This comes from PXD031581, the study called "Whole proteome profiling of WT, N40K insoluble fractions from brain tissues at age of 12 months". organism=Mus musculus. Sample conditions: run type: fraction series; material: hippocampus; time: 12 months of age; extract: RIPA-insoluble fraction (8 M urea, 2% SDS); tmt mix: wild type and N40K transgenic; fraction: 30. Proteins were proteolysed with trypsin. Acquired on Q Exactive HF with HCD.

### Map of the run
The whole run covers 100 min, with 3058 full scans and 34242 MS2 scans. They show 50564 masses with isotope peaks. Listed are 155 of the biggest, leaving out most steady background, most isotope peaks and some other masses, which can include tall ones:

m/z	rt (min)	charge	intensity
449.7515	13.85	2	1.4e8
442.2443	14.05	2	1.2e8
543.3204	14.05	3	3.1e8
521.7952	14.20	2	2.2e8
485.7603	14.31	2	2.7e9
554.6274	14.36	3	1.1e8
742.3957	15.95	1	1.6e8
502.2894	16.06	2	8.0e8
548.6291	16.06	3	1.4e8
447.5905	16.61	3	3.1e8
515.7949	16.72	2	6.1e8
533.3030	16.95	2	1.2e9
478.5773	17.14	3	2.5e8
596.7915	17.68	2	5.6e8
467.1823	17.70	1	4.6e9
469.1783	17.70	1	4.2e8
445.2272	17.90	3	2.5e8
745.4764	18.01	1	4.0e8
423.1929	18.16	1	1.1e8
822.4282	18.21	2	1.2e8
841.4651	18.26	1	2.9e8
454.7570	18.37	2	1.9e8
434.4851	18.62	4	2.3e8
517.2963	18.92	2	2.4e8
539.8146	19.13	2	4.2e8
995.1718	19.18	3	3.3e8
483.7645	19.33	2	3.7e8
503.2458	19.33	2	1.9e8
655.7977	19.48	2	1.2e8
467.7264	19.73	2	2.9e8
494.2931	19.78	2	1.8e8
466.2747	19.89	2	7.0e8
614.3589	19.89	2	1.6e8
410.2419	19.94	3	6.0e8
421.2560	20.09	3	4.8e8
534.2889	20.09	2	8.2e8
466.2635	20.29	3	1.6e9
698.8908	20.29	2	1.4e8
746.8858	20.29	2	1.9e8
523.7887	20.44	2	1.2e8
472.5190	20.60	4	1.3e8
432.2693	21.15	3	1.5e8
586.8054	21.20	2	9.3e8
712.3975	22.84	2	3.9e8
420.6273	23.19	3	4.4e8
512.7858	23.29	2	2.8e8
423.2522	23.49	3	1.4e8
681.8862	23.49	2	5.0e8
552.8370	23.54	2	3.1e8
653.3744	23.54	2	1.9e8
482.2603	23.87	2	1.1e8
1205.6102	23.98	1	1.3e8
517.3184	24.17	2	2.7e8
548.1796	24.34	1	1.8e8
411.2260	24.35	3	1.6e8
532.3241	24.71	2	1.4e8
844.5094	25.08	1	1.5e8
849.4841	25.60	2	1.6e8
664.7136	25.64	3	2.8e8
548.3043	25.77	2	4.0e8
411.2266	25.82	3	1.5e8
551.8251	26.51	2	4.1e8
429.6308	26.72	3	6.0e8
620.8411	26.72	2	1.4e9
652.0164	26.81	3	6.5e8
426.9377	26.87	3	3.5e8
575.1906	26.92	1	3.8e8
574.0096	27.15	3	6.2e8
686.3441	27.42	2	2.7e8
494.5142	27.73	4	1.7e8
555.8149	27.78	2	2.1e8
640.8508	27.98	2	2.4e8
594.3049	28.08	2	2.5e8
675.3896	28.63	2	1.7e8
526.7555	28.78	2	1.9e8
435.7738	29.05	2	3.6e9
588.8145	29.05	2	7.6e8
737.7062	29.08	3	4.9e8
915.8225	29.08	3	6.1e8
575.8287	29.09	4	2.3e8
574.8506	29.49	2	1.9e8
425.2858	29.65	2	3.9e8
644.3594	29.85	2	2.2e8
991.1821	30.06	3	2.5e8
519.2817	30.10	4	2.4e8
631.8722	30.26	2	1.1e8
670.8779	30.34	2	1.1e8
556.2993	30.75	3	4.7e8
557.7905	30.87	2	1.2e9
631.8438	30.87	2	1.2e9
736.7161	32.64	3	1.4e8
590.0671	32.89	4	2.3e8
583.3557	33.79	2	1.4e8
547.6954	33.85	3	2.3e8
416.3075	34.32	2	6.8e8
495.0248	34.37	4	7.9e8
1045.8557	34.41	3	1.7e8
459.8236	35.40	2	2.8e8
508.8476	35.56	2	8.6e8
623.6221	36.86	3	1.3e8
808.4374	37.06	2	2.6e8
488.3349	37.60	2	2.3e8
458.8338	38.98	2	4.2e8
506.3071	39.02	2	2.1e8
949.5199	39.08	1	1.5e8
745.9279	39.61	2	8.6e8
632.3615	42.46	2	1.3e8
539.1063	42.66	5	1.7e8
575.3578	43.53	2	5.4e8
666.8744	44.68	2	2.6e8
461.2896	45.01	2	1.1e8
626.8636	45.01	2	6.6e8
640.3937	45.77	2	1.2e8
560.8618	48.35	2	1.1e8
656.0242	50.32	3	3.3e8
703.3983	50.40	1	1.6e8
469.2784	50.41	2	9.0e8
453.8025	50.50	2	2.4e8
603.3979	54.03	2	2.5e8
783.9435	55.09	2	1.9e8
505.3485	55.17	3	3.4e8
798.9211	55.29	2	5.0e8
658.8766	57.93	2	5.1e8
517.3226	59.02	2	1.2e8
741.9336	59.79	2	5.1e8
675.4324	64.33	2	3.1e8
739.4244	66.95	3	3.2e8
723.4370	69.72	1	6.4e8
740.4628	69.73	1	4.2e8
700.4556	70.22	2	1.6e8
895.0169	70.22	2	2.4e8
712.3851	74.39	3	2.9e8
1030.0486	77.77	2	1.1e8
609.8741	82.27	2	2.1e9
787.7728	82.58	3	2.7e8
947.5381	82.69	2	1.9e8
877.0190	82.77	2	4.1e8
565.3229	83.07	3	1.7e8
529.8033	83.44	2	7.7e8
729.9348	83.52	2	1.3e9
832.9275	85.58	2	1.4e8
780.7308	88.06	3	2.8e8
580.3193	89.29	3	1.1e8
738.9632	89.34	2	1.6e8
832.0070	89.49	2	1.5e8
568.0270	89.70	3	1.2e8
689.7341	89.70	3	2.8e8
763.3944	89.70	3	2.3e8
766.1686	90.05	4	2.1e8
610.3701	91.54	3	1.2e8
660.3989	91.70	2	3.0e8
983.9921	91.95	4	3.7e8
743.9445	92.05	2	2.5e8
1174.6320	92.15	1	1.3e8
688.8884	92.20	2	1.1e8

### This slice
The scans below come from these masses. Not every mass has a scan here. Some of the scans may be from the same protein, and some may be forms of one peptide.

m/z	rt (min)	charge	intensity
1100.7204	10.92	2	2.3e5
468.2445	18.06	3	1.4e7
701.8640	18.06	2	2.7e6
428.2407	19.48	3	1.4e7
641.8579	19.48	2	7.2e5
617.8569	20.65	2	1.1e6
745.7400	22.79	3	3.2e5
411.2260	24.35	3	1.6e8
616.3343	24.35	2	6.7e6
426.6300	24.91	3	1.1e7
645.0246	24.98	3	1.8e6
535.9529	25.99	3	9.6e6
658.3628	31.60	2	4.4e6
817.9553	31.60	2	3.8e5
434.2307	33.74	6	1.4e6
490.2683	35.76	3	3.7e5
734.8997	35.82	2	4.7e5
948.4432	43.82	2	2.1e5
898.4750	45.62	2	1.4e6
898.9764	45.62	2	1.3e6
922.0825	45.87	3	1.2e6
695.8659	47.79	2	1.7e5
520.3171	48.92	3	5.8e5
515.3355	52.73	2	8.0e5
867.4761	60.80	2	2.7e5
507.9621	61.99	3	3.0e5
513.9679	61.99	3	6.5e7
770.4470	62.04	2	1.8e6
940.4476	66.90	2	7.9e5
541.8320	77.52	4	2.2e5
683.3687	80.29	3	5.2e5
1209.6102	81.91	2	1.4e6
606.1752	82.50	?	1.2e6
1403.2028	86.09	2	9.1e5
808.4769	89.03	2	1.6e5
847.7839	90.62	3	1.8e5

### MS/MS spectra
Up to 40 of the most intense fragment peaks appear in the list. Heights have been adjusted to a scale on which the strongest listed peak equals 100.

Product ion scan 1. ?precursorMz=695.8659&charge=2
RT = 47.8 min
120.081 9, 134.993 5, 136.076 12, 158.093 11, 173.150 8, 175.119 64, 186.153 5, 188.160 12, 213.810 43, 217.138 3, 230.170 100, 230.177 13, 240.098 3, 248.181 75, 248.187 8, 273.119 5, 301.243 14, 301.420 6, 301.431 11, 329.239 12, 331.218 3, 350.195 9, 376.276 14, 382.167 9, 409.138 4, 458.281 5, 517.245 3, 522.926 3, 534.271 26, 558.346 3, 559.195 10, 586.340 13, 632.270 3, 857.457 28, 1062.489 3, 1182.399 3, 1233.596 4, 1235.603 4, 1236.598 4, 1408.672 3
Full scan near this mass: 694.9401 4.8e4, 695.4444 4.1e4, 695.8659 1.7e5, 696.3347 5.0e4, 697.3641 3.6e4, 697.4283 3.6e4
Annotated peaks: 158.093 [y1-NH3]; 175.119 [y1]; 230.170 [cleaved tag]; 273.119 [y2-NH3]; 301.243 [a1]; 329.239 [b1]; 458.281 [b2]; 517.245 [y4-NH3]; 534.271 [y4]; 558.346 [a3]; 586.340 [b3]; 632.270 [y5-NH3]; 857.457 [b6]; 1062.489 [y9]
Best match: (tmt)-VEQVGDMIDR, confident
Protein: Exocyst complex component 7 (Exoc7, O35250)

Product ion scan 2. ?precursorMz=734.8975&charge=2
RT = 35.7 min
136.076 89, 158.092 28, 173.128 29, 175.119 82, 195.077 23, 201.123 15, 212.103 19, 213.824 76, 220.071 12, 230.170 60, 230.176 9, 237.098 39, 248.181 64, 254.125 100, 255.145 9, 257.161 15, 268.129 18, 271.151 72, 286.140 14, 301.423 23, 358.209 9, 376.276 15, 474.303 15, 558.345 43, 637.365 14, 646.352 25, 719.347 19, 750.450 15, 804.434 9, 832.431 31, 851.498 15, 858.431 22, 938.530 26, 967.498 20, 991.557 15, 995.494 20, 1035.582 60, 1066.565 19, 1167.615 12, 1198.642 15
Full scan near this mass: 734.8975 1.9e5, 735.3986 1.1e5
Annotated peaks: 136.076 [immonium Y]; 158.092 [y1-NH3]; 173.128 [int(VT-CO)]; 175.119 [y1]; 201.123 [int(VT)]; 254.125 [b2-NH3]; 257.161 [y2-NH3]; 268.129 [int(PST-H2O)]; 271.151 [b2]; 286.140 [int(PST)]; 358.209 [y3-NH3]; 474.303 [y4]; 637.365 [y5]; 719.347 [b6]; 750.450 [y6]; 804.434 [a7]; 832.431 [b7]; 851.498 [y7]; 938.530 [y8]; 967.498 [a8]; 995.494 [b8]; 1035.582 [y9]; 1198.642 [y10]
Best match: NRYPSTLYVTVR, confident
Protein: Jouberin (Ahi1, Q8K3E5)

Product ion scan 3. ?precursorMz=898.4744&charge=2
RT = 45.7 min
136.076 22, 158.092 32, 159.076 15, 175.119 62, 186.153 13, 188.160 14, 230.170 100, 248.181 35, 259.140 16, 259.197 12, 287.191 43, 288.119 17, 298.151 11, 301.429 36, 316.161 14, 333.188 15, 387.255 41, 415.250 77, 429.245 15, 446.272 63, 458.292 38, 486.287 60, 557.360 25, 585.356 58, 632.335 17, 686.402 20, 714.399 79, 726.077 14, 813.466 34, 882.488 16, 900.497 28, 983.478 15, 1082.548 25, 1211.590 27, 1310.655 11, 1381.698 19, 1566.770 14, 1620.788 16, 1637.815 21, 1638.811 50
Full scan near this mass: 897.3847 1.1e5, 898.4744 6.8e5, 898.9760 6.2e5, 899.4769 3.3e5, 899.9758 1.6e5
Annotated peaks: 136.076 [immonium Y]; 158.092 [y1-NH3]; 159.076 [int(TG)]; 175.119 [y1]; 230.170 [cleaved tag]; 259.140 [y2-NH3]; 259.197 [a1]; 287.191 [b1]; 288.119 [int(TGE)]; 316.161 [y3-NH3]; 333.188 [y3]; 387.255 [a2]; 415.250 [b2]; 429.245 [y4-NH3]; 446.272 [y4]; 458.292 [a3]; 486.287 [b3]; 557.360 [a4]; 585.356 [b4]; 632.335 [y6]; 686.402 [a5]; 714.399 [b5]; 813.466 [b6]; 882.488 [b7-H2O]; 900.497 [b7]; 983.478 [y9]; 1082.548 [y10]; 1211.590 [y11]; 1310.655 [y12]; 1381.698 [y13]
Best match: (tmt)-GQAVEVSYTGELGTR, confident
Protein: RIKEN cDNA 4933427D14 gene (4933427D14Rik, A0A0N4SUT6)

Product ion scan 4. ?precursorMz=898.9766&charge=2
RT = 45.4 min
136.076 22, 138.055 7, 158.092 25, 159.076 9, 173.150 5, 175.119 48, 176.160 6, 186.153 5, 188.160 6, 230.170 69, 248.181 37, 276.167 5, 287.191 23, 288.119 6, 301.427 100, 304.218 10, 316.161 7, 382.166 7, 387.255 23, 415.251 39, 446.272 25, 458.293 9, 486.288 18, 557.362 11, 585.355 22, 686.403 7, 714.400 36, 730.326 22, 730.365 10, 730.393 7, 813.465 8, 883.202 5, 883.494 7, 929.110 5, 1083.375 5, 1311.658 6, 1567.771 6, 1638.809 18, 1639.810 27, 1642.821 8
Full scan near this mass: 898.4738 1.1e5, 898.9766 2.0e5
Annotated peaks: 136.076 [immonium Y]; 158.092 [y1-NH3]; 159.076 [int(TG)]; 175.119 [y1]; 230.170 [cleaved tag]; 276.167 [y2]; 287.191 [b1]; 288.119 [int(TGE)]; 316.161 [y3-NH3]; 387.255 [a2]; 415.251 [b2]; 446.272 [y4]; 458.293 [a3]; 486.288 [b3]; 557.362 [a4]; 585.355 [b4]; 686.403 [a5]; 714.400 [b5]; 813.465 [b6]
Best match: (tmt)-GQAVEVSYTGELGTR via the M+1 peak, confident
Protein: RIKEN cDNA 4933427D14 gene (4933427D14Rik, A0A0N4SUT6)

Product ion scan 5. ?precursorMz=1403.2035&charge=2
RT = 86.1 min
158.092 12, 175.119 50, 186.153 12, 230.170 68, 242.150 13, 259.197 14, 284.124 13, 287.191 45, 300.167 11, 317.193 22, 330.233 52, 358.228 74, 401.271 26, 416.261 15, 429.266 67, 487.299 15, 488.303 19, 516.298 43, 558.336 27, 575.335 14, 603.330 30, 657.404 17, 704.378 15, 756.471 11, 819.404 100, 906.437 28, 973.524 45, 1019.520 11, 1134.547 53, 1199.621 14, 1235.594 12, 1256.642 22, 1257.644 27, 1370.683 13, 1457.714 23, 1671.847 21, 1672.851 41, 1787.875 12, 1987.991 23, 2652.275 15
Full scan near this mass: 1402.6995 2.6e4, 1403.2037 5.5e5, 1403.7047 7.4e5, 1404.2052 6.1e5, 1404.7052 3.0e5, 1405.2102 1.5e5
Annotated peaks: 158.092 [y1-NH3]; 175.119 [y1]; 230.170 [cleaved tag]; 242.150 [int(VAA)]; 259.197 [a1]; 284.124 [int(GPE)]; 287.191 [b1]; 300.167 [y3-NH3]; 317.193 [y3]; 330.233 [a2]; 358.228 [b2]; 401.271 [a3]; 416.261 [y4]; 429.266 [b3]; 487.299 [y5]; 488.303 [a4]; 516.298 [b4]; 558.336 [y6]; 575.335 [a5]; 603.330 [b5]; 657.404 [y7]; 704.378 [b6]; 756.471 [y8]; 819.404 [b7]; 906.437 [b8]; 973.524 [y10]; 1019.520 [b9]; 1134.547 [b10]; 1199.621 [y12]; 1235.594 [b11]; 1256.642 [y13]; 1257.644 [y13 isotope]; 1370.683 [y14]; 1457.714 [y15]; 1671.847 [y17]; 1672.851 [y17 isotope]
Best match: (tmt)-GAASSTDSLDTLSNGPEGC(cam)VVAAVAAR, confident
Protein: Neurofilament heavy polypeptide (Nefh, P19246)

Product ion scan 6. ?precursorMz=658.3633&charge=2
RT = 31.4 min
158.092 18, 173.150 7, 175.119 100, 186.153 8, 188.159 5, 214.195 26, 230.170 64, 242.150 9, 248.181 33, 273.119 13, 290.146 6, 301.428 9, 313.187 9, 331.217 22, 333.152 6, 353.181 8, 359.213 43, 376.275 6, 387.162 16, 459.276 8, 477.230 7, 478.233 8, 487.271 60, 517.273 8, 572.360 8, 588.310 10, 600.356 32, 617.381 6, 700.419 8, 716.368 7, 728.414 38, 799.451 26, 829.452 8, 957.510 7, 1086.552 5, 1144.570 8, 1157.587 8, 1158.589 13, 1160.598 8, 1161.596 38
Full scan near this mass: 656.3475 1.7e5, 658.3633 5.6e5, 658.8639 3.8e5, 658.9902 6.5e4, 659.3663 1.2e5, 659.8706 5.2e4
Annotated peaks: 158.092 [y1-NH3]; 175.119 [y1]; 230.170 [cleaved tag]; 242.150 [int(QL)]; 273.119 [y2-NH3]; 290.146 [y2]; 313.187 [int(LQA)]; 331.217 [a1]; 359.213 [b1]; 387.162 [y3-NH3]; 459.276 [a2]; 487.271 [b2]; 517.273 [y4]; 572.360 [a3]; 588.310 [y5]; 600.356 [b3]; 700.419 [a4]; 716.368 [y6]; 728.414 [b4]; 799.451 [b5]; 829.452 [y7]; 957.510 [y8]
Best match: (tmt)-EQLQALNDR, confident
Protein: Neurofilament heavy polypeptide (Nefh, P19246)

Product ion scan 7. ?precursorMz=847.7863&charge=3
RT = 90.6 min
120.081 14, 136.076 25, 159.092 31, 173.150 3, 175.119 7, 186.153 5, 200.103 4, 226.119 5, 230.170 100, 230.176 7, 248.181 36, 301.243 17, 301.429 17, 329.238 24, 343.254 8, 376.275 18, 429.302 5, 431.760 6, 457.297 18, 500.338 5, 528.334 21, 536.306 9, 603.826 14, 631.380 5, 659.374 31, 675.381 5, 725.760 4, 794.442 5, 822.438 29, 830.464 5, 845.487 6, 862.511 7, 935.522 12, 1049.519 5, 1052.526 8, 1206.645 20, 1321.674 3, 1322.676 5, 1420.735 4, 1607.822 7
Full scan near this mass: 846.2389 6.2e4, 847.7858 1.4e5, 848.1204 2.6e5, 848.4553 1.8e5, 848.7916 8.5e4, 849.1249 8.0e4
Annotated peaks: 136.076 [immonium Y]; 159.092 [immonium W]; 200.103 [int(QA)]; 230.170 [cleaved tag]; 301.243 [a1]; 329.238 [b1]; 376.275 [y1]; 429.302 [a2]; 431.760 [y5²⁺]; 457.297 [b2]; 500.338 [a3]; 528.334 [b3]; 536.306 [y2]; 603.826 [y9²⁺]; 631.380 [a4]; 659.374 [b4]; 675.381 [y3-NH3]; 794.442 [a5]; 822.438 [b5]; 845.487 [y5-NH3]; 862.511 [y5]; 935.522 [b6]; 1206.645 [y9]; 1321.674 [y10]; 1420.735 [y11]
Best match: (tmt)-VQAMYIWVDGTGEGLRC(cam)K(tmt), confident
Protein: Glutamine synthetase (Glul, P15105)

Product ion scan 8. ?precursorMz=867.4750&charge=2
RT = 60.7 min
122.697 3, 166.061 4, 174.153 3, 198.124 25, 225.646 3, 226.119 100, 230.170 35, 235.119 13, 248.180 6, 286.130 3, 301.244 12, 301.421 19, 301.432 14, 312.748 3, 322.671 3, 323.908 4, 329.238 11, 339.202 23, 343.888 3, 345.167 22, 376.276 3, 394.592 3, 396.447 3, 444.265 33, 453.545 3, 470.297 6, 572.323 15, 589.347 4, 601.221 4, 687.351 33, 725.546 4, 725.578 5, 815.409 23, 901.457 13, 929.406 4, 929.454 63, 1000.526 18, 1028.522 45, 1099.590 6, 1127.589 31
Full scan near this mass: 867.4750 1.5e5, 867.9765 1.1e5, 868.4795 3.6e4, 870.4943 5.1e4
Annotated peaks: 198.124 [int(PQ-CO)]; 226.119 [int(PQ)]; 230.170 [cleaved tag]; 235.119 [int(HP)]; 301.244 [a1]; 329.238 [b1]; 339.202 [int(PQL)]; 444.265 [b2]; 470.297 [y4]; 572.323 [b3]; 687.351 [b4]; 815.409 [b5]; 901.457 [a6]; 929.454 [b6]; 1000.526 [a7]; 1028.522 [b7]; 1099.590 [a8]; 1127.589 [b8]
Best match: (tmt)-VDQDQNVVHPQLL, confident
Protein: Solute carrier family 12 member 5 (Slc12a5, Q91V14)

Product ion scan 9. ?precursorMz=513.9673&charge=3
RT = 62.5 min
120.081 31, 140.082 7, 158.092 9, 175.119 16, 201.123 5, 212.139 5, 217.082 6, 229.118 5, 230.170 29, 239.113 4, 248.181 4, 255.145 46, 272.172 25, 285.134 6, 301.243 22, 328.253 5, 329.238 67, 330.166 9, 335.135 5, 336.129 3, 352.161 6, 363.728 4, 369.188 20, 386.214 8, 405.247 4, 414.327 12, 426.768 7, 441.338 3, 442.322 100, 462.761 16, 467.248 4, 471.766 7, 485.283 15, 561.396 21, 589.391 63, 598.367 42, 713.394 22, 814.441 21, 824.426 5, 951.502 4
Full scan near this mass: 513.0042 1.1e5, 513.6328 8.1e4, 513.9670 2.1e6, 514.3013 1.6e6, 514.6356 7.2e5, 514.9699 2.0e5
Annotated peaks: 120.081 [immonium F]; 158.092 [y1-NH3]; 175.119 [y1]; 201.123 [int(DL-CO)]; 217.082 [int(TD)]; 229.118 [int(DL)]; 230.170 [cleaved tag]; 239.113 [int(HT)]; 255.145 [y2-NH3]; 272.172 [y2]; 285.134 [int(FH)]; 301.243 [a1]; 329.238 [b1]; 330.166 [int(TDL)]; 363.728 [b4²⁺]; 369.188 [y3-NH3]; 386.214 [y3]; 405.247 [b5-H2O²⁺]; 414.327 [a2]; 442.322 [b2]; 462.761 [b6-H2O²⁺]; 467.248 [y8-H2O²⁺]; 471.766 [b6²⁺]; 485.283 [y4]; 561.396 [a3]; 589.391 [b3]; 598.367 [y5]; 713.394 [y6]; 814.441 [y7]; 951.502 [y8]
Best match: (tmt)-VLFHTDLVNPR, confident
Protein: Nidogen-2 (Nid2, O88322)

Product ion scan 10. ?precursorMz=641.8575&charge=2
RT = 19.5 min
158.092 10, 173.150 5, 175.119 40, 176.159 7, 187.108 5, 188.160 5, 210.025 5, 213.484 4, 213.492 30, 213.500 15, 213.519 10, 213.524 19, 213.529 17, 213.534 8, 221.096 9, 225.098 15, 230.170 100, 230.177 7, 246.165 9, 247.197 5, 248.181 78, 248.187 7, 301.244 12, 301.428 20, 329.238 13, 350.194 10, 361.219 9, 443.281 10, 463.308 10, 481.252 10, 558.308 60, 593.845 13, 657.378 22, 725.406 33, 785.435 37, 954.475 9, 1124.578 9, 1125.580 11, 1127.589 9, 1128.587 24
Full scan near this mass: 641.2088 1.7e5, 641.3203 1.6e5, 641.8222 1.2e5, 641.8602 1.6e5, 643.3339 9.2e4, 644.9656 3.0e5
Annotated peaks: 158.092 [y1-NH3]; 175.119 [y1]; 230.170 [cleaved tag]; 301.244 [a1]; 329.238 [b1]; 361.219 [y3]; 443.281 [b2]; 481.252 [y4-NH3]; 558.308 [b3]; 657.378 [b4]; 725.406 [y6]; 785.435 [b5]; 954.475 [y8]
Best match: (tmt)-VNDVQHSVR, confident
Protein: a variant or close relative of Jouberin (Ahi1, Q8K3E5)

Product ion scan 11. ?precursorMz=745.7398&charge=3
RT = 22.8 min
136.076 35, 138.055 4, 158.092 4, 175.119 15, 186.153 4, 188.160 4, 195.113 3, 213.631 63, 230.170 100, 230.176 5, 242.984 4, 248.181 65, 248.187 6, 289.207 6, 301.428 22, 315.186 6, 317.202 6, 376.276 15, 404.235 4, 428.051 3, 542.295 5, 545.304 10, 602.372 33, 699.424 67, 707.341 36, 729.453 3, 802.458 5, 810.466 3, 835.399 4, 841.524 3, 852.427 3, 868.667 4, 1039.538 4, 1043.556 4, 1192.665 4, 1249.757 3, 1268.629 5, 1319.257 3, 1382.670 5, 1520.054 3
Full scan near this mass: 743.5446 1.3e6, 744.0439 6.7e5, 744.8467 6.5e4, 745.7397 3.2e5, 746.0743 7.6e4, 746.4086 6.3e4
Annotated peaks: 230.170 [cleaved tag]; 289.207 [a1]; 317.202 [b1]; 376.276 [y1]; 404.235 [b2]; 602.372 [y3]; 699.424 [y4]; 707.341 [b5]; 835.399 [b6]; 1043.556 [y7]; 1192.665 [b7]
Best match: (tmt)-SSSTDQK(tmt)ESQPPEK(tmt), confident
Protein: Neurofilament heavy polypeptide (Nefh, P19246)

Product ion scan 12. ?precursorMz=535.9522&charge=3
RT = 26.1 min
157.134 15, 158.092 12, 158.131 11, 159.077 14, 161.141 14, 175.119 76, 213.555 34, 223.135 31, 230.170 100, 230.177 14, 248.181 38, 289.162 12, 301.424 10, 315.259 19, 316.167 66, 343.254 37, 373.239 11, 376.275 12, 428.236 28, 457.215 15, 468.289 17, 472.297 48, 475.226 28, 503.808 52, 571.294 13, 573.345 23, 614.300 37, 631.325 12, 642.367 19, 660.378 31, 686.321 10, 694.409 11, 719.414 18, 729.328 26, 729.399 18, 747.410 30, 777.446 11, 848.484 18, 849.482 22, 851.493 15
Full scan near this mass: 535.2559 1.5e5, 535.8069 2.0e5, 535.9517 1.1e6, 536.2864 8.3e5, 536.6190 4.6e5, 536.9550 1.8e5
Annotated peaks: 158.092 [y1-NH3]; 175.119 [y1]; 223.135 [y3²⁺]; 230.170 [cleaved tag]; 315.259 [a1]; 316.167 [y5²⁺]; 343.254 [b1]; 428.236 [y3-NH3]; 457.215 [int(GENR)]; 472.297 [b2]; 573.345 [b3]; 614.300 [y5-NH3]; 631.325 [y5]; 642.367 [b4-H2O]; 660.378 [b4]; 719.414 [a5]; 729.328 [y6-NH3]; 729.399 [b5-H2O]; 747.410 [b5]
Best match: (tmt)-IETSSLDGENRR, confident
Protein: Nidogen-2 (Nid2, O88322)

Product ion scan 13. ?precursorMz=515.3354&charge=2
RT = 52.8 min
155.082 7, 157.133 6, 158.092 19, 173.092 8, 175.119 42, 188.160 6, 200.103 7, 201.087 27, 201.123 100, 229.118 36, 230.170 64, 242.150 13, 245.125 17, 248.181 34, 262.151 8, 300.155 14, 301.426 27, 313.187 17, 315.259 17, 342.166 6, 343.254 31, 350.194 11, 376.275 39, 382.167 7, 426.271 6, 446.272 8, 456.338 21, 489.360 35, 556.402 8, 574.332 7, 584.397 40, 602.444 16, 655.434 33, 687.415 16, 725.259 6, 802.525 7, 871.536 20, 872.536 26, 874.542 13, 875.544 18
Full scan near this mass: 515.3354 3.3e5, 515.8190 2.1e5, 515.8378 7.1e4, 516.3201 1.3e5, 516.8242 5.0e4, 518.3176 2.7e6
Annotated peaks: 158.092 [y1-NH3]; 175.119 [y1]; 230.170 [cleaved tag]; 245.125 [y2-NH3]; 262.151 [y2]; 313.187 [int(LQA)]; 315.259 [a1]; 343.254 [b1]; 426.271 [int(LQAI)]; 446.272 [y4]; 456.338 [b2]; 556.402 [a3]; 574.332 [y5]; 584.397 [b3]; 655.434 [b4]; 687.415 [y6]
Best match: (tmt)-LLQAISR, probable; else (tmt)-LLQALSR, unlikely
Mass alone cannot separate the I and L versions.
Protein: Solute carrier family 12 member 5 (Slc12a5, Q91V14) (or a close relative)

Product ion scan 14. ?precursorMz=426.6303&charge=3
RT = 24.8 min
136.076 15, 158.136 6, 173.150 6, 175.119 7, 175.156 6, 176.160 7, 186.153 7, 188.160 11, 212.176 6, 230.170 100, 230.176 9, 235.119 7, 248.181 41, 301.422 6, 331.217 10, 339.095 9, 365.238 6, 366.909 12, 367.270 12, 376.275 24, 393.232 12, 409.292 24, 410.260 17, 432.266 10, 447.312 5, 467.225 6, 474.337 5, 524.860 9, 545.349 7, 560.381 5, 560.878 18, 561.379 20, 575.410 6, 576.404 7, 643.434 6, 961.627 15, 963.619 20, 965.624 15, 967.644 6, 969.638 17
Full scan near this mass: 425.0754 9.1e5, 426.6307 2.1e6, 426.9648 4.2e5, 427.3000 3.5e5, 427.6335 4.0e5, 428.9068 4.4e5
Annotated peaks: none
Best match: unknown

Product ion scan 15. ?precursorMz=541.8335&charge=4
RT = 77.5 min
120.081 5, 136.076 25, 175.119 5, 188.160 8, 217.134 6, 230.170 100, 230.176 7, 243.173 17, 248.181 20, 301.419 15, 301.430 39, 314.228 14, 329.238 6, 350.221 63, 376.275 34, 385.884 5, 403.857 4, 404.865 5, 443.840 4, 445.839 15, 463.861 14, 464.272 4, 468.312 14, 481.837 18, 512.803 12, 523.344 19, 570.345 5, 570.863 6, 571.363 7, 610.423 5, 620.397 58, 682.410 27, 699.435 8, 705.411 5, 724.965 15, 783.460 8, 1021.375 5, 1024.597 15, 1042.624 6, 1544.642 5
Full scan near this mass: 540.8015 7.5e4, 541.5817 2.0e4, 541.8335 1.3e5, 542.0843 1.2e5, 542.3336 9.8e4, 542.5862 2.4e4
Annotated peaks: 120.081 [immonium F]; 136.076 [immonium Y]; 230.170 [cleaved tag]; 243.173 [b2²⁺]; 329.238 [b1]; 350.221 [b4²⁺]; 376.275 [y1]; 468.312 [b2-NH3]; 512.803 [b7²⁺]; 523.344 [y2]; 570.345 [int(PDK(tmt))]; 570.863 [y5²⁺]; 571.363 [y5²⁺ isotope]; 620.397 [y3]; 682.410 [b4-NH3]; 699.435 [b4]; 783.460 [y4]; 1024.597 [b7]
Best match: (tmt)-VRVDLPDK(tmt)YPFK(tmt), confident
Protein: Ubiquitin-conjugating enzyme E2 H (Ube2h, P62257)

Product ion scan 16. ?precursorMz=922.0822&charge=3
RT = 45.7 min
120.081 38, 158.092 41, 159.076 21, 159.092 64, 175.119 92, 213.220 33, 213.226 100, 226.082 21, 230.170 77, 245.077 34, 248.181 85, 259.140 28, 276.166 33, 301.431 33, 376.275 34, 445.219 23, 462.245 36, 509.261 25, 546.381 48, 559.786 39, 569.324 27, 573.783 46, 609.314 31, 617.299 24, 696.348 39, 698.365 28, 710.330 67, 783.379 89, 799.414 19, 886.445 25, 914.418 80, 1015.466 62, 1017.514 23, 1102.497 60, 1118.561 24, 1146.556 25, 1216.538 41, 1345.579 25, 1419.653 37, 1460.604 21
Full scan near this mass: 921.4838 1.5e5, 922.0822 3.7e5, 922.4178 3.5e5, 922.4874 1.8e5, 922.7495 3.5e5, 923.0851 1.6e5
Annotated peaks: 120.081 [immonium F]; 158.092 [y1-NH3]; 159.076 [int(SA)]; 159.092 [immonium W]; 175.119 [y1]; 230.170 [cleaved tag]; 245.077 [int(DE)]; 259.140 [y2-NH3]; 276.166 [y2]; 445.219 [y3-NH3]; 462.245 [y3]; 509.261 [b7²⁺]; 569.324 [b3-NH3]; 573.783 [b8²⁺]; 609.314 [y4]; 617.299 [b9²⁺]; 696.348 [y5]; 698.365 [b4-NH3]; 710.330 [b11²⁺]; 783.379 [y6]; 799.414 [b5-NH3]; 886.445 [b6-NH3]; 914.418 [y7]; 1015.466 [y8]; 1017.514 [b7]; 1102.497 [y9]; 1118.561 [a8]; 1146.556 [b8]; 1216.538 [y10]; 1345.579 [y11]; 1419.653 [b11]; 1460.604 [y12]
Best match: (tmt)-AREETSNESADENSTMSSFWTR, confident
Protein: G-protein coupled receptor-associated sorting protein 2 (Gprasp2, Q8BUY8)

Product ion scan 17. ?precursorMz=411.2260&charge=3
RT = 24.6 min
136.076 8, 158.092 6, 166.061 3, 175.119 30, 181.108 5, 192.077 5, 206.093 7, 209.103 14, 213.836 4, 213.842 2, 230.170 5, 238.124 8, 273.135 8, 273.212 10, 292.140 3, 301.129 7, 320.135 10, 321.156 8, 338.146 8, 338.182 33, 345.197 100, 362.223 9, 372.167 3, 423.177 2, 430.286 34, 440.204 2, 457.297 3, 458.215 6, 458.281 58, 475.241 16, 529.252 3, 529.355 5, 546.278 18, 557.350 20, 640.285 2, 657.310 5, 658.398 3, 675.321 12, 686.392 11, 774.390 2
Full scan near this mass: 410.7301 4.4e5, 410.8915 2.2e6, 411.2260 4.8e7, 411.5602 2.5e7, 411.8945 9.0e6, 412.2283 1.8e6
Annotated peaks: 136.076 [immonium Y]; 158.092 [y1-NH3]; 175.119 [y1]; 181.108 [int(AH-CO)]; 209.103 [int(AH)]; 230.170 [cleaved tag]; 238.124 [y3²⁺]; 273.135 [int(HY-CO)]; 301.129 [int(HY)]; 320.135 [int(EAH-H2O)]; 321.156 [y2-NH3]; 338.146 [int(EAH)]; 338.182 [y2]; 345.197 [b1]; 372.167 [int(AHY)]; 430.286 [a2]; 458.215 [y3-NH3]; 458.281 [b2]; 475.241 [y3]; 529.252 [y4-NH3]; 529.355 [a3]; 546.278 [y4]; 557.350 [b3]; 657.310 [y5-H2O]; 658.398 [a4]; 675.321 [y5]; 686.392 [b4]; 774.390 [y6]
Best match: (tmt)-DIVEAHYR, confident
Protein: Glutamine synthetase (Glul, P15105)

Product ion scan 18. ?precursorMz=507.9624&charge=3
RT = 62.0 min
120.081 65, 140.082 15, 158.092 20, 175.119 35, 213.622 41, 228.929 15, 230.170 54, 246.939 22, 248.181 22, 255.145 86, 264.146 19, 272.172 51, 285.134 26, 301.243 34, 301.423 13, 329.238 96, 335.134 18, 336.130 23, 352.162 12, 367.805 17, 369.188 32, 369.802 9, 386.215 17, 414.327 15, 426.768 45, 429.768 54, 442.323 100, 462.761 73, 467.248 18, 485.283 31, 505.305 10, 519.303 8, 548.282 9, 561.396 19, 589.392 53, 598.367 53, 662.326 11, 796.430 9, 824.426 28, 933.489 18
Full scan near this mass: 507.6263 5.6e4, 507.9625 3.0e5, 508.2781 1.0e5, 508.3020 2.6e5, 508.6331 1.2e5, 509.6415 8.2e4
Relative to scan 9, the neutral mass is about 18.01 Da lighter. Recurring here: scan 9's b1, b2, b3, y1, y2, y3, y4 and y5. Shifted by that mass, divided by the ion's charge: scan 9's b6²⁺ to 462.761, y7 to 796.430, y8 to 933.489.
Annotated peaks: 120.081 [immonium F]; 158.092 [y1-NH3]; 175.119 [y1]; 230.170 [cleaved tag]; 255.145 [y2-NH3]; 272.172 [y2]; 285.134 [int(FH)]; 301.243 [a1]; 329.238 [b1]; 336.130 [int(HTD(-h2o))]; 369.188 [y3-NH3]; 386.215 [y3]; 414.327 [a2]; 442.323 [b2]; 462.761 [b6²⁺]; 467.248 [y8²⁺]; 485.283 [y4]; 519.303 [b7²⁺]; 561.396 [a3]; 589.392 [b3]; 598.367 [y5]; 796.430 [y7]; 933.489 [y8]
Best match: (tmt)-VLFHTD(-h2o)LVNPR, probable; else (tmt)-VLFHT(-h2o)DLVNPR, unlikely
The site of the modification is ambiguous.
Protein: Nidogen-2 (Nid2, O88322)

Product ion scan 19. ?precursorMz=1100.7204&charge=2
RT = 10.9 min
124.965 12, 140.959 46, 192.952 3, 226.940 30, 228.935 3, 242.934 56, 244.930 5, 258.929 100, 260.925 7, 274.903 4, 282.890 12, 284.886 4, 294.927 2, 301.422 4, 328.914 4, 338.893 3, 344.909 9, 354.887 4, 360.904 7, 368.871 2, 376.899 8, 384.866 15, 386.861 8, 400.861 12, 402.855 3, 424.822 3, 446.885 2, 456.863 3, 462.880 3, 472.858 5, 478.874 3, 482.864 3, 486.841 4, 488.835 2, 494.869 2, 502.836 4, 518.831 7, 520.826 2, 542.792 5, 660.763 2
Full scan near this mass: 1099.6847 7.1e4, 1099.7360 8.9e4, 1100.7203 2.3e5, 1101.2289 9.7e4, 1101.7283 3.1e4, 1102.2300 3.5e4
Annotated peaks: none
Best match: no peptide assigned

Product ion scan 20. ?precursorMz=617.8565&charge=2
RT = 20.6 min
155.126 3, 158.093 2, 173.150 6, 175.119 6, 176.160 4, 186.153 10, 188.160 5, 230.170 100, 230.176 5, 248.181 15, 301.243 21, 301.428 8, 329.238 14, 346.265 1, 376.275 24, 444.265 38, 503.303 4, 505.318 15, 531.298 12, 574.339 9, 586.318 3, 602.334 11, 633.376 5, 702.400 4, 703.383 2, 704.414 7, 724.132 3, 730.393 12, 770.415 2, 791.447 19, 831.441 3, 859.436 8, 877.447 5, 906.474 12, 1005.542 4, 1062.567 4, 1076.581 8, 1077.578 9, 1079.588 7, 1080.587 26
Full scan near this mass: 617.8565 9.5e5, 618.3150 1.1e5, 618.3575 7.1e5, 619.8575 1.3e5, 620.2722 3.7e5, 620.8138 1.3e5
Annotated peaks: 230.170 [cleaved tag]; 301.243 [a1]; 329.238 [b1]; 376.275 [y1]; 444.265 [b2]; 503.303 [a3]; 505.318 [y2]; 531.298 [b3]; 574.339 [a4]; 602.334 [b4]; 633.376 [y3]; 702.400 [a5]; 704.414 [y4]; 730.393 [b5]; 791.447 [y5]; 831.441 [a6]; 859.436 [b6]; 906.474 [y6]
Best match: (tmt)-VDSAQEK(tmt), confident
Protein: Jouberin (Ahi1, Q8K3E5)

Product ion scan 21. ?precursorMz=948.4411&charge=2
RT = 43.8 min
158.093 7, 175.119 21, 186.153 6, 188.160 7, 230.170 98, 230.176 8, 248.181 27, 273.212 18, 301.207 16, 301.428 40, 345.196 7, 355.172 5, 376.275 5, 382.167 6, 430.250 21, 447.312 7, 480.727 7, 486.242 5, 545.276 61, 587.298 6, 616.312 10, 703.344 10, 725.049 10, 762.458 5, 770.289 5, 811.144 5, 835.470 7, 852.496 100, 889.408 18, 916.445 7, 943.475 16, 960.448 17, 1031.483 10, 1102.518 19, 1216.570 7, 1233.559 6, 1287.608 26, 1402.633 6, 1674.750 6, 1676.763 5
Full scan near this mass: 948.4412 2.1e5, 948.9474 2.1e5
Annotated peaks: 158.093 [y1-NH3]; 175.119 [y1]; 230.170 [cleaved tag]; 273.212 [a1]; 301.207 [b1]; 430.250 [b2]; 486.242 [y4-CH4SO]; 545.276 [b3]; 616.312 [b4]; 703.344 [b5]; 889.408 [b7]; 916.445 [precursor-CH4SO²⁺]; 943.475 [y9-CH4SO]; 960.448 [b8]; 1031.483 [b9]; 1102.518 [b10]; 1216.570 [y12-CH4SO]; 1233.559 [b11]; 1287.608 [y13-CH4SO]; 1402.633 [y14-CH4SO]
Best match: (tmt)-AEDASGEAAAMLNNM(ox)R, probable; else (tmt)-AEDASGEAAAM(ox)LNNMR, unlikely
The site of the modification is ambiguous.
Protein: Solute carrier family 12 member 5 (Slc12a5, Q91V14)

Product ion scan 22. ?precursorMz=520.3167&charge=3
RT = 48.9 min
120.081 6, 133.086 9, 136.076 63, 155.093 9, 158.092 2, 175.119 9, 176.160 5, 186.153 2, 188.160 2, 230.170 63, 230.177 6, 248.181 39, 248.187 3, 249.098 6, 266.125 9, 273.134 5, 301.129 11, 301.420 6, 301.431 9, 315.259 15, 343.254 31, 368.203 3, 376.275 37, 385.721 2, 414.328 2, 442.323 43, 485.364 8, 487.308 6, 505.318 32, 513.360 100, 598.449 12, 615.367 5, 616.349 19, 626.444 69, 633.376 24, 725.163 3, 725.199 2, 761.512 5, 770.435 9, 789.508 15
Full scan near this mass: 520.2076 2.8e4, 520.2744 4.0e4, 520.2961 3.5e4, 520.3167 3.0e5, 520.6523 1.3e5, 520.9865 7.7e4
Annotated peaks: 136.076 [immonium Y]; 230.170 [cleaved tag]; 266.125 [int(HQ)]; 273.134 [int(YH-CO)]; 301.129 [int(YH)]; 315.259 [a1]; 343.254 [b1]; 376.275 [y1]; 385.721 [y4²⁺]; 414.328 [a2]; 442.323 [b2]; 485.364 [a3]; 487.308 [y2-H2O]; 505.318 [y2]; 513.360 [b3]; 598.449 [a4]; 615.367 [y3-H2O]; 616.349 [y3-NH3]; 626.444 [b4]; 633.376 [y3]; 761.512 [a5]; 770.435 [y4]; 789.508 [b5]
Best match: (tmt)-LVALYHQEK(tmt), confident
Protein: Superkiller complex protein 3 (Skic3, F8VPK0)

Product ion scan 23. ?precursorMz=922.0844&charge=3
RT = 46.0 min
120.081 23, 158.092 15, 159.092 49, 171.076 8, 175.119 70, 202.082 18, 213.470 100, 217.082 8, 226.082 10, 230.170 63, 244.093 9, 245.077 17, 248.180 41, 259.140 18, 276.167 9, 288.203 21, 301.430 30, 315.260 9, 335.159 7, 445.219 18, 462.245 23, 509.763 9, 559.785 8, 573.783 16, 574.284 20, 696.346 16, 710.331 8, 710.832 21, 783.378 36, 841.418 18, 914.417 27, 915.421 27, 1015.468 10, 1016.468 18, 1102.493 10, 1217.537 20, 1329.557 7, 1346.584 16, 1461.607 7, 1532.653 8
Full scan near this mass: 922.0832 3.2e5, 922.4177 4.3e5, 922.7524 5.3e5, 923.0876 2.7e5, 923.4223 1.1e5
Same precursor as scan 16 and at about the same time. Shared peaks include scan 16's y1, y2, y3, y5, y6, y7, y8 and y9.
Annotated peaks: 120.081 [immonium F]; 158.092 [y1-NH3]; 159.092 [immonium W]; 175.119 [y1]; 202.082 [int(SN)]; 217.082 [int(ES)]; 226.082 [int(NE-H2O)]; 230.170 [cleaved tag]; 244.093 [int(NE)]; 245.077 [int(DE)]; 259.140 [y2-NH3]; 276.167 [y2]; 445.219 [y3-NH3]; 462.245 [y3]; 573.783 [b8²⁺]; 574.284 [b8²⁺ isotope]; 696.346 [y5]; 710.331 [b11²⁺]; 783.378 [y6]; 914.417 [y7]; 915.421 [y7 isotope]; 1015.468 [y8]; 1102.493 [y9]
Best match: (tmt)-AREETSNESADENSTMSSFWTR, probable
Protein: G-protein coupled receptor-associated sorting protein 2 (Gprasp2, Q8BUY8)

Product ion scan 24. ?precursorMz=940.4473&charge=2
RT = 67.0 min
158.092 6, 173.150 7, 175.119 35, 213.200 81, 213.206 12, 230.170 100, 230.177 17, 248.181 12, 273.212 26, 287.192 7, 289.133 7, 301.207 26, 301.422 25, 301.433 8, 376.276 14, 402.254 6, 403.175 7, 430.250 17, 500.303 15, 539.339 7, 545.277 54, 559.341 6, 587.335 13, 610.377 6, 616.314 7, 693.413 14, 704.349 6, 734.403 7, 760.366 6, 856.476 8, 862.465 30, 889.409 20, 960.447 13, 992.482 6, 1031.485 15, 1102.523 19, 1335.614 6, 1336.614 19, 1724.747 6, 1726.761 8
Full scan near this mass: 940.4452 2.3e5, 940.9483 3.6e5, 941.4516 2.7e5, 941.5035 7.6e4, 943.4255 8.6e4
Against scan 21, this peptide measures about 15.99 Da lighter. Recurring here: scan 21's b2, b3, b4, b7, b8, b9, b10 and y1.
Annotated peaks: 158.092 [y1-NH3]; 175.119 [y1]; 230.170 [cleaved tag]; 273.212 [a1]; 289.133 [y2-NH3]; 301.207 [b1]; 402.254 [a2]; 403.175 [y3-NH3]; 430.250 [b2]; 545.277 [b3]; 616.314 [b4]; 760.366 [b6]; 889.409 [b7]; 960.447 [b8]; 1031.485 [b9]; 1102.523 [b10]; 1335.614 [y13]
Best match: (tmt)-AEDASGEAAAMLNNMR, confident
Protein: Solute carrier family 12 member 5 (Slc12a5, Q91V14)

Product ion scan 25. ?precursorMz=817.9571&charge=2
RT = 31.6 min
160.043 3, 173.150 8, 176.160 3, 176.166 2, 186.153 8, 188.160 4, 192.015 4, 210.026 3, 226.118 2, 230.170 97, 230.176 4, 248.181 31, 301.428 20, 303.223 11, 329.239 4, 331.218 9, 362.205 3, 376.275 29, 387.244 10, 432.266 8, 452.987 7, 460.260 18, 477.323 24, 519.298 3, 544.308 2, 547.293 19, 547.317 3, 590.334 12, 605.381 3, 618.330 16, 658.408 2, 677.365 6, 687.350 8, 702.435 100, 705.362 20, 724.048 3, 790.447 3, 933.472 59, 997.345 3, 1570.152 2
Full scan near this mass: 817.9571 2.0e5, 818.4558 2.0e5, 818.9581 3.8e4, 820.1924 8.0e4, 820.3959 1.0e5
Annotated peaks: 226.118 [int(PQ)]; 230.170 [cleaved tag]; 303.223 [a1]; 331.218 [b1]; 376.275 [y1]; 432.266 [a2]; 460.260 [b2]; 477.323 [y2]; 519.298 [a3]; 547.293 [b3]; 590.334 [a4]; 605.381 [y3]; 618.330 [b4]; 677.365 [a5]; 687.350 [b5-H2O]; 702.435 [y4]; 705.362 [b5]; 933.472 [b7]
Best match: (tmt)-TESASLDPQTK(tmt), confident
Protein: Nidogen-2 (Nid2, O88322)

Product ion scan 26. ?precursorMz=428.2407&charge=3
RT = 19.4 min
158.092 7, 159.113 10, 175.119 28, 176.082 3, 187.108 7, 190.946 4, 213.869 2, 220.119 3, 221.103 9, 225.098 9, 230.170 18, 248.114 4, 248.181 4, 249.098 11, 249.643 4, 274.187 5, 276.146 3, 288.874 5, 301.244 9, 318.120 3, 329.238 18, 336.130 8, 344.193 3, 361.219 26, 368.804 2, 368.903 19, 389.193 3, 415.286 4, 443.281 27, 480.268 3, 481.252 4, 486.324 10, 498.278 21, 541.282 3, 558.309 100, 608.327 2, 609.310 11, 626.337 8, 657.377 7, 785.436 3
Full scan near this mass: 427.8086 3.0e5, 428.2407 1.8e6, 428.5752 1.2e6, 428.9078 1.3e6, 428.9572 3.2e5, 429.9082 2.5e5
Same neutral mass as scan 10, at another charge and at about the same time. Shared peaks include that scan's b1, b2, b3, b4, b5, y1 and y3.
Annotated peaks: 158.092 [y1-NH3]; 159.113 [int(SV-CO)]; 175.119 [y1]; 187.108 [int(SV)]; 225.098 [int(HS)]; 230.170 [cleaved tag]; 249.643 [y4²⁺]; 274.187 [y2]; 301.244 [a1]; 329.238 [b1]; 344.193 [y3-NH3]; 361.219 [y3]; 415.286 [a2]; 443.281 [b2]; 480.268 [y4-H2O]; 481.252 [y4-NH3]; 498.278 [y4]; 541.282 [b3-NH3]; 558.309 [b3]; 608.327 [y5-H2O]; 609.310 [y5-NH3]; 626.337 [y5]; 657.377 [b4]; 785.436 [b5]
Best match: (tmt)-VNDVQHSVR, confident
Protein: a variant or close relative of Jouberin (Ahi1, Q8K3E5)

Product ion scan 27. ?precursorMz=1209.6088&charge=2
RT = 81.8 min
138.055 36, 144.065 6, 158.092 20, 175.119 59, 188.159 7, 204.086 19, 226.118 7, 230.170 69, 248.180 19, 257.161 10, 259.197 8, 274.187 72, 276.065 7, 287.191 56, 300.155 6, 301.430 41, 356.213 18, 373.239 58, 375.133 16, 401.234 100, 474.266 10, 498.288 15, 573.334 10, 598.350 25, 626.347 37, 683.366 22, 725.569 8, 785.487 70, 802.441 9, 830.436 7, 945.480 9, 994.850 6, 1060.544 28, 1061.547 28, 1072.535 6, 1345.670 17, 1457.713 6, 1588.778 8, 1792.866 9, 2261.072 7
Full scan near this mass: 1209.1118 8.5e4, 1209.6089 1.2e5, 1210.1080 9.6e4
Annotated peaks: 158.092 [y1-NH3]; 175.119 [y1]; 226.118 [int(PQ)]; 230.170 [cleaved tag]; 257.161 [y2-NH3]; 259.197 [a1]; 274.187 [y2]; 276.065 [int(DC(cam))]; 287.191 [b1]; 300.155 [int(VAE)]; 373.239 [a2]; 375.133 [int(C(cam)DV)]; 401.234 [b2]; 474.266 [y4]; 498.288 [b3]; 573.334 [y5]; 598.350 [a4]; 626.347 [b4]; 683.366 [b5]; 785.487 [y7]; 802.441 [a6]; 830.436 [b6]; 1060.544 [y9]; 1061.547 [y9 isotope]; 1072.535 [b8]; 1345.670 [y12]
Best match: (tmt)-GNPQGFNQGLDC(cam)DVIVAEVR via the M+1 peak, probable
Protein: N(6)-adenosine-methyltransferase catalytic subunit METTL3 (Mettl3, Q8C3P7)

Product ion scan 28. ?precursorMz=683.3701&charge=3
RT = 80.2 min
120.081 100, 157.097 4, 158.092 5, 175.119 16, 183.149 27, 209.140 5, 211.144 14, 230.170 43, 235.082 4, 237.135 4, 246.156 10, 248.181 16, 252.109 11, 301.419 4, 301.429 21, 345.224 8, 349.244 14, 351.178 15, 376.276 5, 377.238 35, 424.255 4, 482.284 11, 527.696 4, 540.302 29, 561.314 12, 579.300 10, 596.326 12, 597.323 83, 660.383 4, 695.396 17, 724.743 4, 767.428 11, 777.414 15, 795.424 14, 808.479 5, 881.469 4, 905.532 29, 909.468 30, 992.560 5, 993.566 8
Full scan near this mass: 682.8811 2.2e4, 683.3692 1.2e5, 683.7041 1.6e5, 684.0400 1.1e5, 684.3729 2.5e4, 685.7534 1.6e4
Annotated peaks: 120.081 [immonium F]; 158.092 [y1-NH3]; 175.119 [y1]; 183.149 [int(PI-CO)]; 209.140 [int(HV-CO)]; 211.144 [int(PI)]; 230.170 [cleaved tag]; 237.135 [int(HV)]; 246.156 [y2]; 252.109 [int(NH)]; 345.224 [y3]; 349.244 [a1]; 351.178 [int(VNH)]; 377.238 [b1]; 424.255 [int(PIVN)]; 482.284 [y4]; 540.302 [b2]; 561.314 [y10-H2O²⁺]; 579.300 [y5-NH3]; 596.326 [y5]; 597.323 [b3]; 660.383 [int(PIVNHV)]; 695.396 [y6]; 767.428 [a5]; 777.414 [b5-H2O]; 795.424 [b5]; 808.479 [y7]; 881.469 [a6]; 905.532 [y8]; 909.468 [b6]; 992.560 [y9]
Best match: (tmt)-FYGPTNFSPIVNHVAR, confident
Protein: Copine-2 (Cpne2, P59108)

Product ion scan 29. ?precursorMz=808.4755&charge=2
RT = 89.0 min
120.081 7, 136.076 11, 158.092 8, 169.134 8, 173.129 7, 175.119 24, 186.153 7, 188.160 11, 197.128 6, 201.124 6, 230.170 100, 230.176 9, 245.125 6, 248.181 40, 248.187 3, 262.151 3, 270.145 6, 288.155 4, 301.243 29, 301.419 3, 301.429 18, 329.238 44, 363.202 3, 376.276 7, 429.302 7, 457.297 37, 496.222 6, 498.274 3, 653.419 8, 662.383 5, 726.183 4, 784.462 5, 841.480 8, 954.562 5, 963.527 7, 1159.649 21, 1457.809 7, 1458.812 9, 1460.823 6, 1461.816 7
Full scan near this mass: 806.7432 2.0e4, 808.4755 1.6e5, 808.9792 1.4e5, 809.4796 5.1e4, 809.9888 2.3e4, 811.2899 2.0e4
Annotated peaks: 158.092 [y1-NH3]; 169.134 [int(PV-CO)]; 173.129 [int(IS-CO)]; 175.119 [y1]; 197.128 [int(PV)]; 201.124 [int(IS)]; 230.170 [cleaved tag]; 245.125 [y2-NH3]; 262.151 [y2]; 270.145 [int(SLS-H2O)]; 288.155 [int(SLS)]; 301.243 [a1]; 329.238 [b1]; 429.302 [a2]; 457.297 [b2]; 498.274 [int(PVMGI)]; 653.419 [b4]; 662.383 [y6]; 784.462 [b5]; 841.480 [b6]; 954.562 [b7]; 963.527 [y9]; 1159.649 [y11]
Best match: (tmt)-VQPVMGISLSLSR, confident
Protein: Transmembrane protein 132A (Tmem132a, Q922P8)

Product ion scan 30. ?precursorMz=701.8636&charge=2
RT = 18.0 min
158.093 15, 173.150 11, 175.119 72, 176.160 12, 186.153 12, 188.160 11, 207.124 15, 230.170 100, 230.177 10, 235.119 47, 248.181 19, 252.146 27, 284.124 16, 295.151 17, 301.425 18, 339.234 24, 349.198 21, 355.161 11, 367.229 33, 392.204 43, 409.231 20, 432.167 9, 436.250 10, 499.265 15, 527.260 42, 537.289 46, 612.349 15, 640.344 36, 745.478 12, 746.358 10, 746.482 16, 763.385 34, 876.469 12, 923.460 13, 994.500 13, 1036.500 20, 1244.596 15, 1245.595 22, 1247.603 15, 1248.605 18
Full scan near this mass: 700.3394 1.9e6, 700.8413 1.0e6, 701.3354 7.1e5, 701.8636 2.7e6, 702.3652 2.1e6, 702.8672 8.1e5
Annotated peaks: 158.093 [y1-NH3]; 175.119 [y1]; 207.124 [int(PH-CO)]; 230.170 [cleaved tag]; 235.119 [int(PH)]; 284.124 [int(PEG)]; 295.151 [y2-NH3]; 339.234 [a1]; 355.161 [int(PEGA)]; 367.229 [b1]; 392.204 [y3-NH3]; 409.231 [y3]; 499.265 [a2]; 527.260 [b2]; 537.289 [y5]; 612.349 [a3]; 640.344 [b3]; 746.358 [y7-NH3]; 763.385 [y7]; 876.469 [y8]; 923.460 [b6]; 994.500 [b7]; 1036.500 [y9]
Best match: (tmt)-HC(cam)LPEGAPHR, confident
Protein: Nidogen-2 (Nid2, O88322)

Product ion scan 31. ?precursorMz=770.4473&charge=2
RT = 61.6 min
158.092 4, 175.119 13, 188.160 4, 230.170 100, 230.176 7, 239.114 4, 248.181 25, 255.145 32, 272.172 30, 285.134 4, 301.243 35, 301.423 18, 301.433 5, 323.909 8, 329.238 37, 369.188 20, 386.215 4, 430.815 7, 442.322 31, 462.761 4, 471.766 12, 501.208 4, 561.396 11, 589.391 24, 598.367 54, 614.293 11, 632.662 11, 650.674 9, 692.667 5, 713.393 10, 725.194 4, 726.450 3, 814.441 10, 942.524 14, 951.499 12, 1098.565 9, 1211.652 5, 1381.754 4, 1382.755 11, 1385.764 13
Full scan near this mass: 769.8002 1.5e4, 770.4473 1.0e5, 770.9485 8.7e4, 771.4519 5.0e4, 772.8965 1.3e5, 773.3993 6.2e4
The same neutral mass as scan 9, in a different charge state. Recurring here: that scan's b6²⁺, y1, y2, y3, y5, y6, y7 and y8.
Annotated peaks: 158.092 [y1-NH3]; 175.119 [y1]; 230.170 [cleaved tag]; 239.114 [int(HT)]; 255.145 [y2-NH3]; 272.172 [y2]; 285.134 [int(FH)]; 301.243 [a1]; 329.238 [b1]; 369.188 [y3-NH3]; 386.215 [y3]; 442.322 [b2]; 462.761 [b6-H2O²⁺]; 471.766 [b6²⁺]; 501.208 [int(FHTD)]; 561.396 [a3]; 589.391 [b3]; 598.367 [y5]; 713.393 [y6]; 726.450 [b4]; 814.441 [y7]; 942.524 [b6]; 951.499 [y8]; 1098.565 [y9]; 1211.652 [y10]
Best match: (tmt)-VLFHTDLVNPR, confident
Protein: Nidogen-2 (Nid2, O88322)

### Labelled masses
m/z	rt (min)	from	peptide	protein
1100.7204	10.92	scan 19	not assigned	-
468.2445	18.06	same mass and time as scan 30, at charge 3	(tmt)-HC(cam)LPEGAPHR	Nid2
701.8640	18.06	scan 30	(tmt)-HC(cam)LPEGAPHR	Nid2
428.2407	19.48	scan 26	(tmt)-VNDVQHSVR	a variant or close relative of Ahi1
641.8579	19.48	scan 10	(tmt)-VNDVQHSVR	a variant or close relative of Ahi1
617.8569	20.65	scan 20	(tmt)-VDSAQEK(tmt)	Ahi1
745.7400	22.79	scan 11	(tmt)-SSSTDQK(tmt)ESQPPEK(tmt)	Nefh
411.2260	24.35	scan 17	(tmt)-DIVEAHYR	Glul
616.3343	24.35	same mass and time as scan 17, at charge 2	(tmt)-DIVEAHYR	Glul
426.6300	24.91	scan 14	not assigned	-
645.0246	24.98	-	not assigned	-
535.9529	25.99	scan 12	(tmt)-IETSSLDGENRR	Nid2
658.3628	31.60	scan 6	(tmt)-EQLQALNDR	Nefh
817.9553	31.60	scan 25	(tmt)-TESASLDPQTK(tmt)	Nid2
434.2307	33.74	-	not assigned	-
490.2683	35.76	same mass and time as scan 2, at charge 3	NRYPSTLYVTVR	Ahi1
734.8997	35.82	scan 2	NRYPSTLYVTVR	Ahi1
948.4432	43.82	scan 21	(tmt)-AEDASGEAAAMLNNM(ox)R (site uncertain)	Slc12a5
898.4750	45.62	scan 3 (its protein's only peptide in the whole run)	(tmt)-GQAVEVSYTGELGTR	RIKEN cDNA 4933427D14 gene (A0A0N4SUT6) (rests on one peptide)
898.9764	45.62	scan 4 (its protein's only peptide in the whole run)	(tmt)-GQAVEVSYTGELGTR via the M+1 peak	RIKEN cDNA 4933427D14 gene (A0A0N4SUT6) (rests on one peptide)
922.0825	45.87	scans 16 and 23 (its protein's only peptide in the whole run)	(tmt)-AREETSNESADENSTMSSFWTR	Gprasp2 (rests on one peptide)
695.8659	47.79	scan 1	(tmt)-VEQVGDMIDR	Exoc7
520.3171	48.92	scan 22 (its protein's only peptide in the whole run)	(tmt)-LVALYHQEK(tmt)	Skic3 (rests on one peptide)
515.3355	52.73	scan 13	(tmt)-LLQAISR	Slc12a5 (or a close relative)
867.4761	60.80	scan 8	(tmt)-VDQDQNVVHPQLL	Slc12a5
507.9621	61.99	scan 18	(tmt)-VLFHTD(-h2o)LVNPR (site uncertain)	Nid2
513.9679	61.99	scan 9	(tmt)-VLFHTDLVNPR	Nid2
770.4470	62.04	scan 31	(tmt)-VLFHTDLVNPR	Nid2
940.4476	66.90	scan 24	(tmt)-AEDASGEAAAMLNNMR	Slc12a5
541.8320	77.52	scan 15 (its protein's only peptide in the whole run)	(tmt)-VRVDLPDK(tmt)YPFK(tmt)	Ube2h (rests on one peptide)
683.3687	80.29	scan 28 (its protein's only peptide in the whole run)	(tmt)-FYGPTNFSPIVNHVAR	Cpne2 (rests on one peptide)
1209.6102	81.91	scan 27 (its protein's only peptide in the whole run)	(tmt)-GNPQGFNQGLDC(cam)DVIVAEVR via the M+1 peak	Mettl3 (rests on one peptide)
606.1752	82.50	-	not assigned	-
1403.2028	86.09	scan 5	(tmt)-GAASSTDSLDTLSNGPEGC(cam)VVAAVAAR	Nefh
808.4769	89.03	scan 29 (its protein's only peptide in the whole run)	(tmt)-VQPVMGISLSLSR	Tmem132a (rests on one peptide)
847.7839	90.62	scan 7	(tmt)-VQAMYIWVDGTGEGLRC(cam)K(tmt)	Glul

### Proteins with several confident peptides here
- Scans 2, 10, 20 and 26: 3 peptides of Jouberin (Ahi1, Q8K3E5) or of its close relatives.
- Scans 5, 6 and 11: 3 peptides of Neurofilament heavy polypeptide (Nefh, P19246). These scans cover residues 67-93, 97-105 and 1066-1079 of its 1090 residues.
- Scans 7 and 17: 2 peptides of Glutamine synthetase (Glul, P15105). These scans cover residues 26-43 and 174-181 of its 373 residues.
- Scans 8, 13, 21 and 24: 3 peptides of Solute carrier family 12 member 5 (Slc12a5, Q91V14). These scans cover residues 239-254, 532-538 and 703-715 of its 1138 residues. 1 of the peptides could also come from a close relative.
- Scans 9, 12, 18, 25, 30 and 31: 4 peptides of Nidogen-2 (Nid2, O88322). These scans cover residues 384-394, 545-554, 1250-1260 and 1283-1294 of its 1403 residues.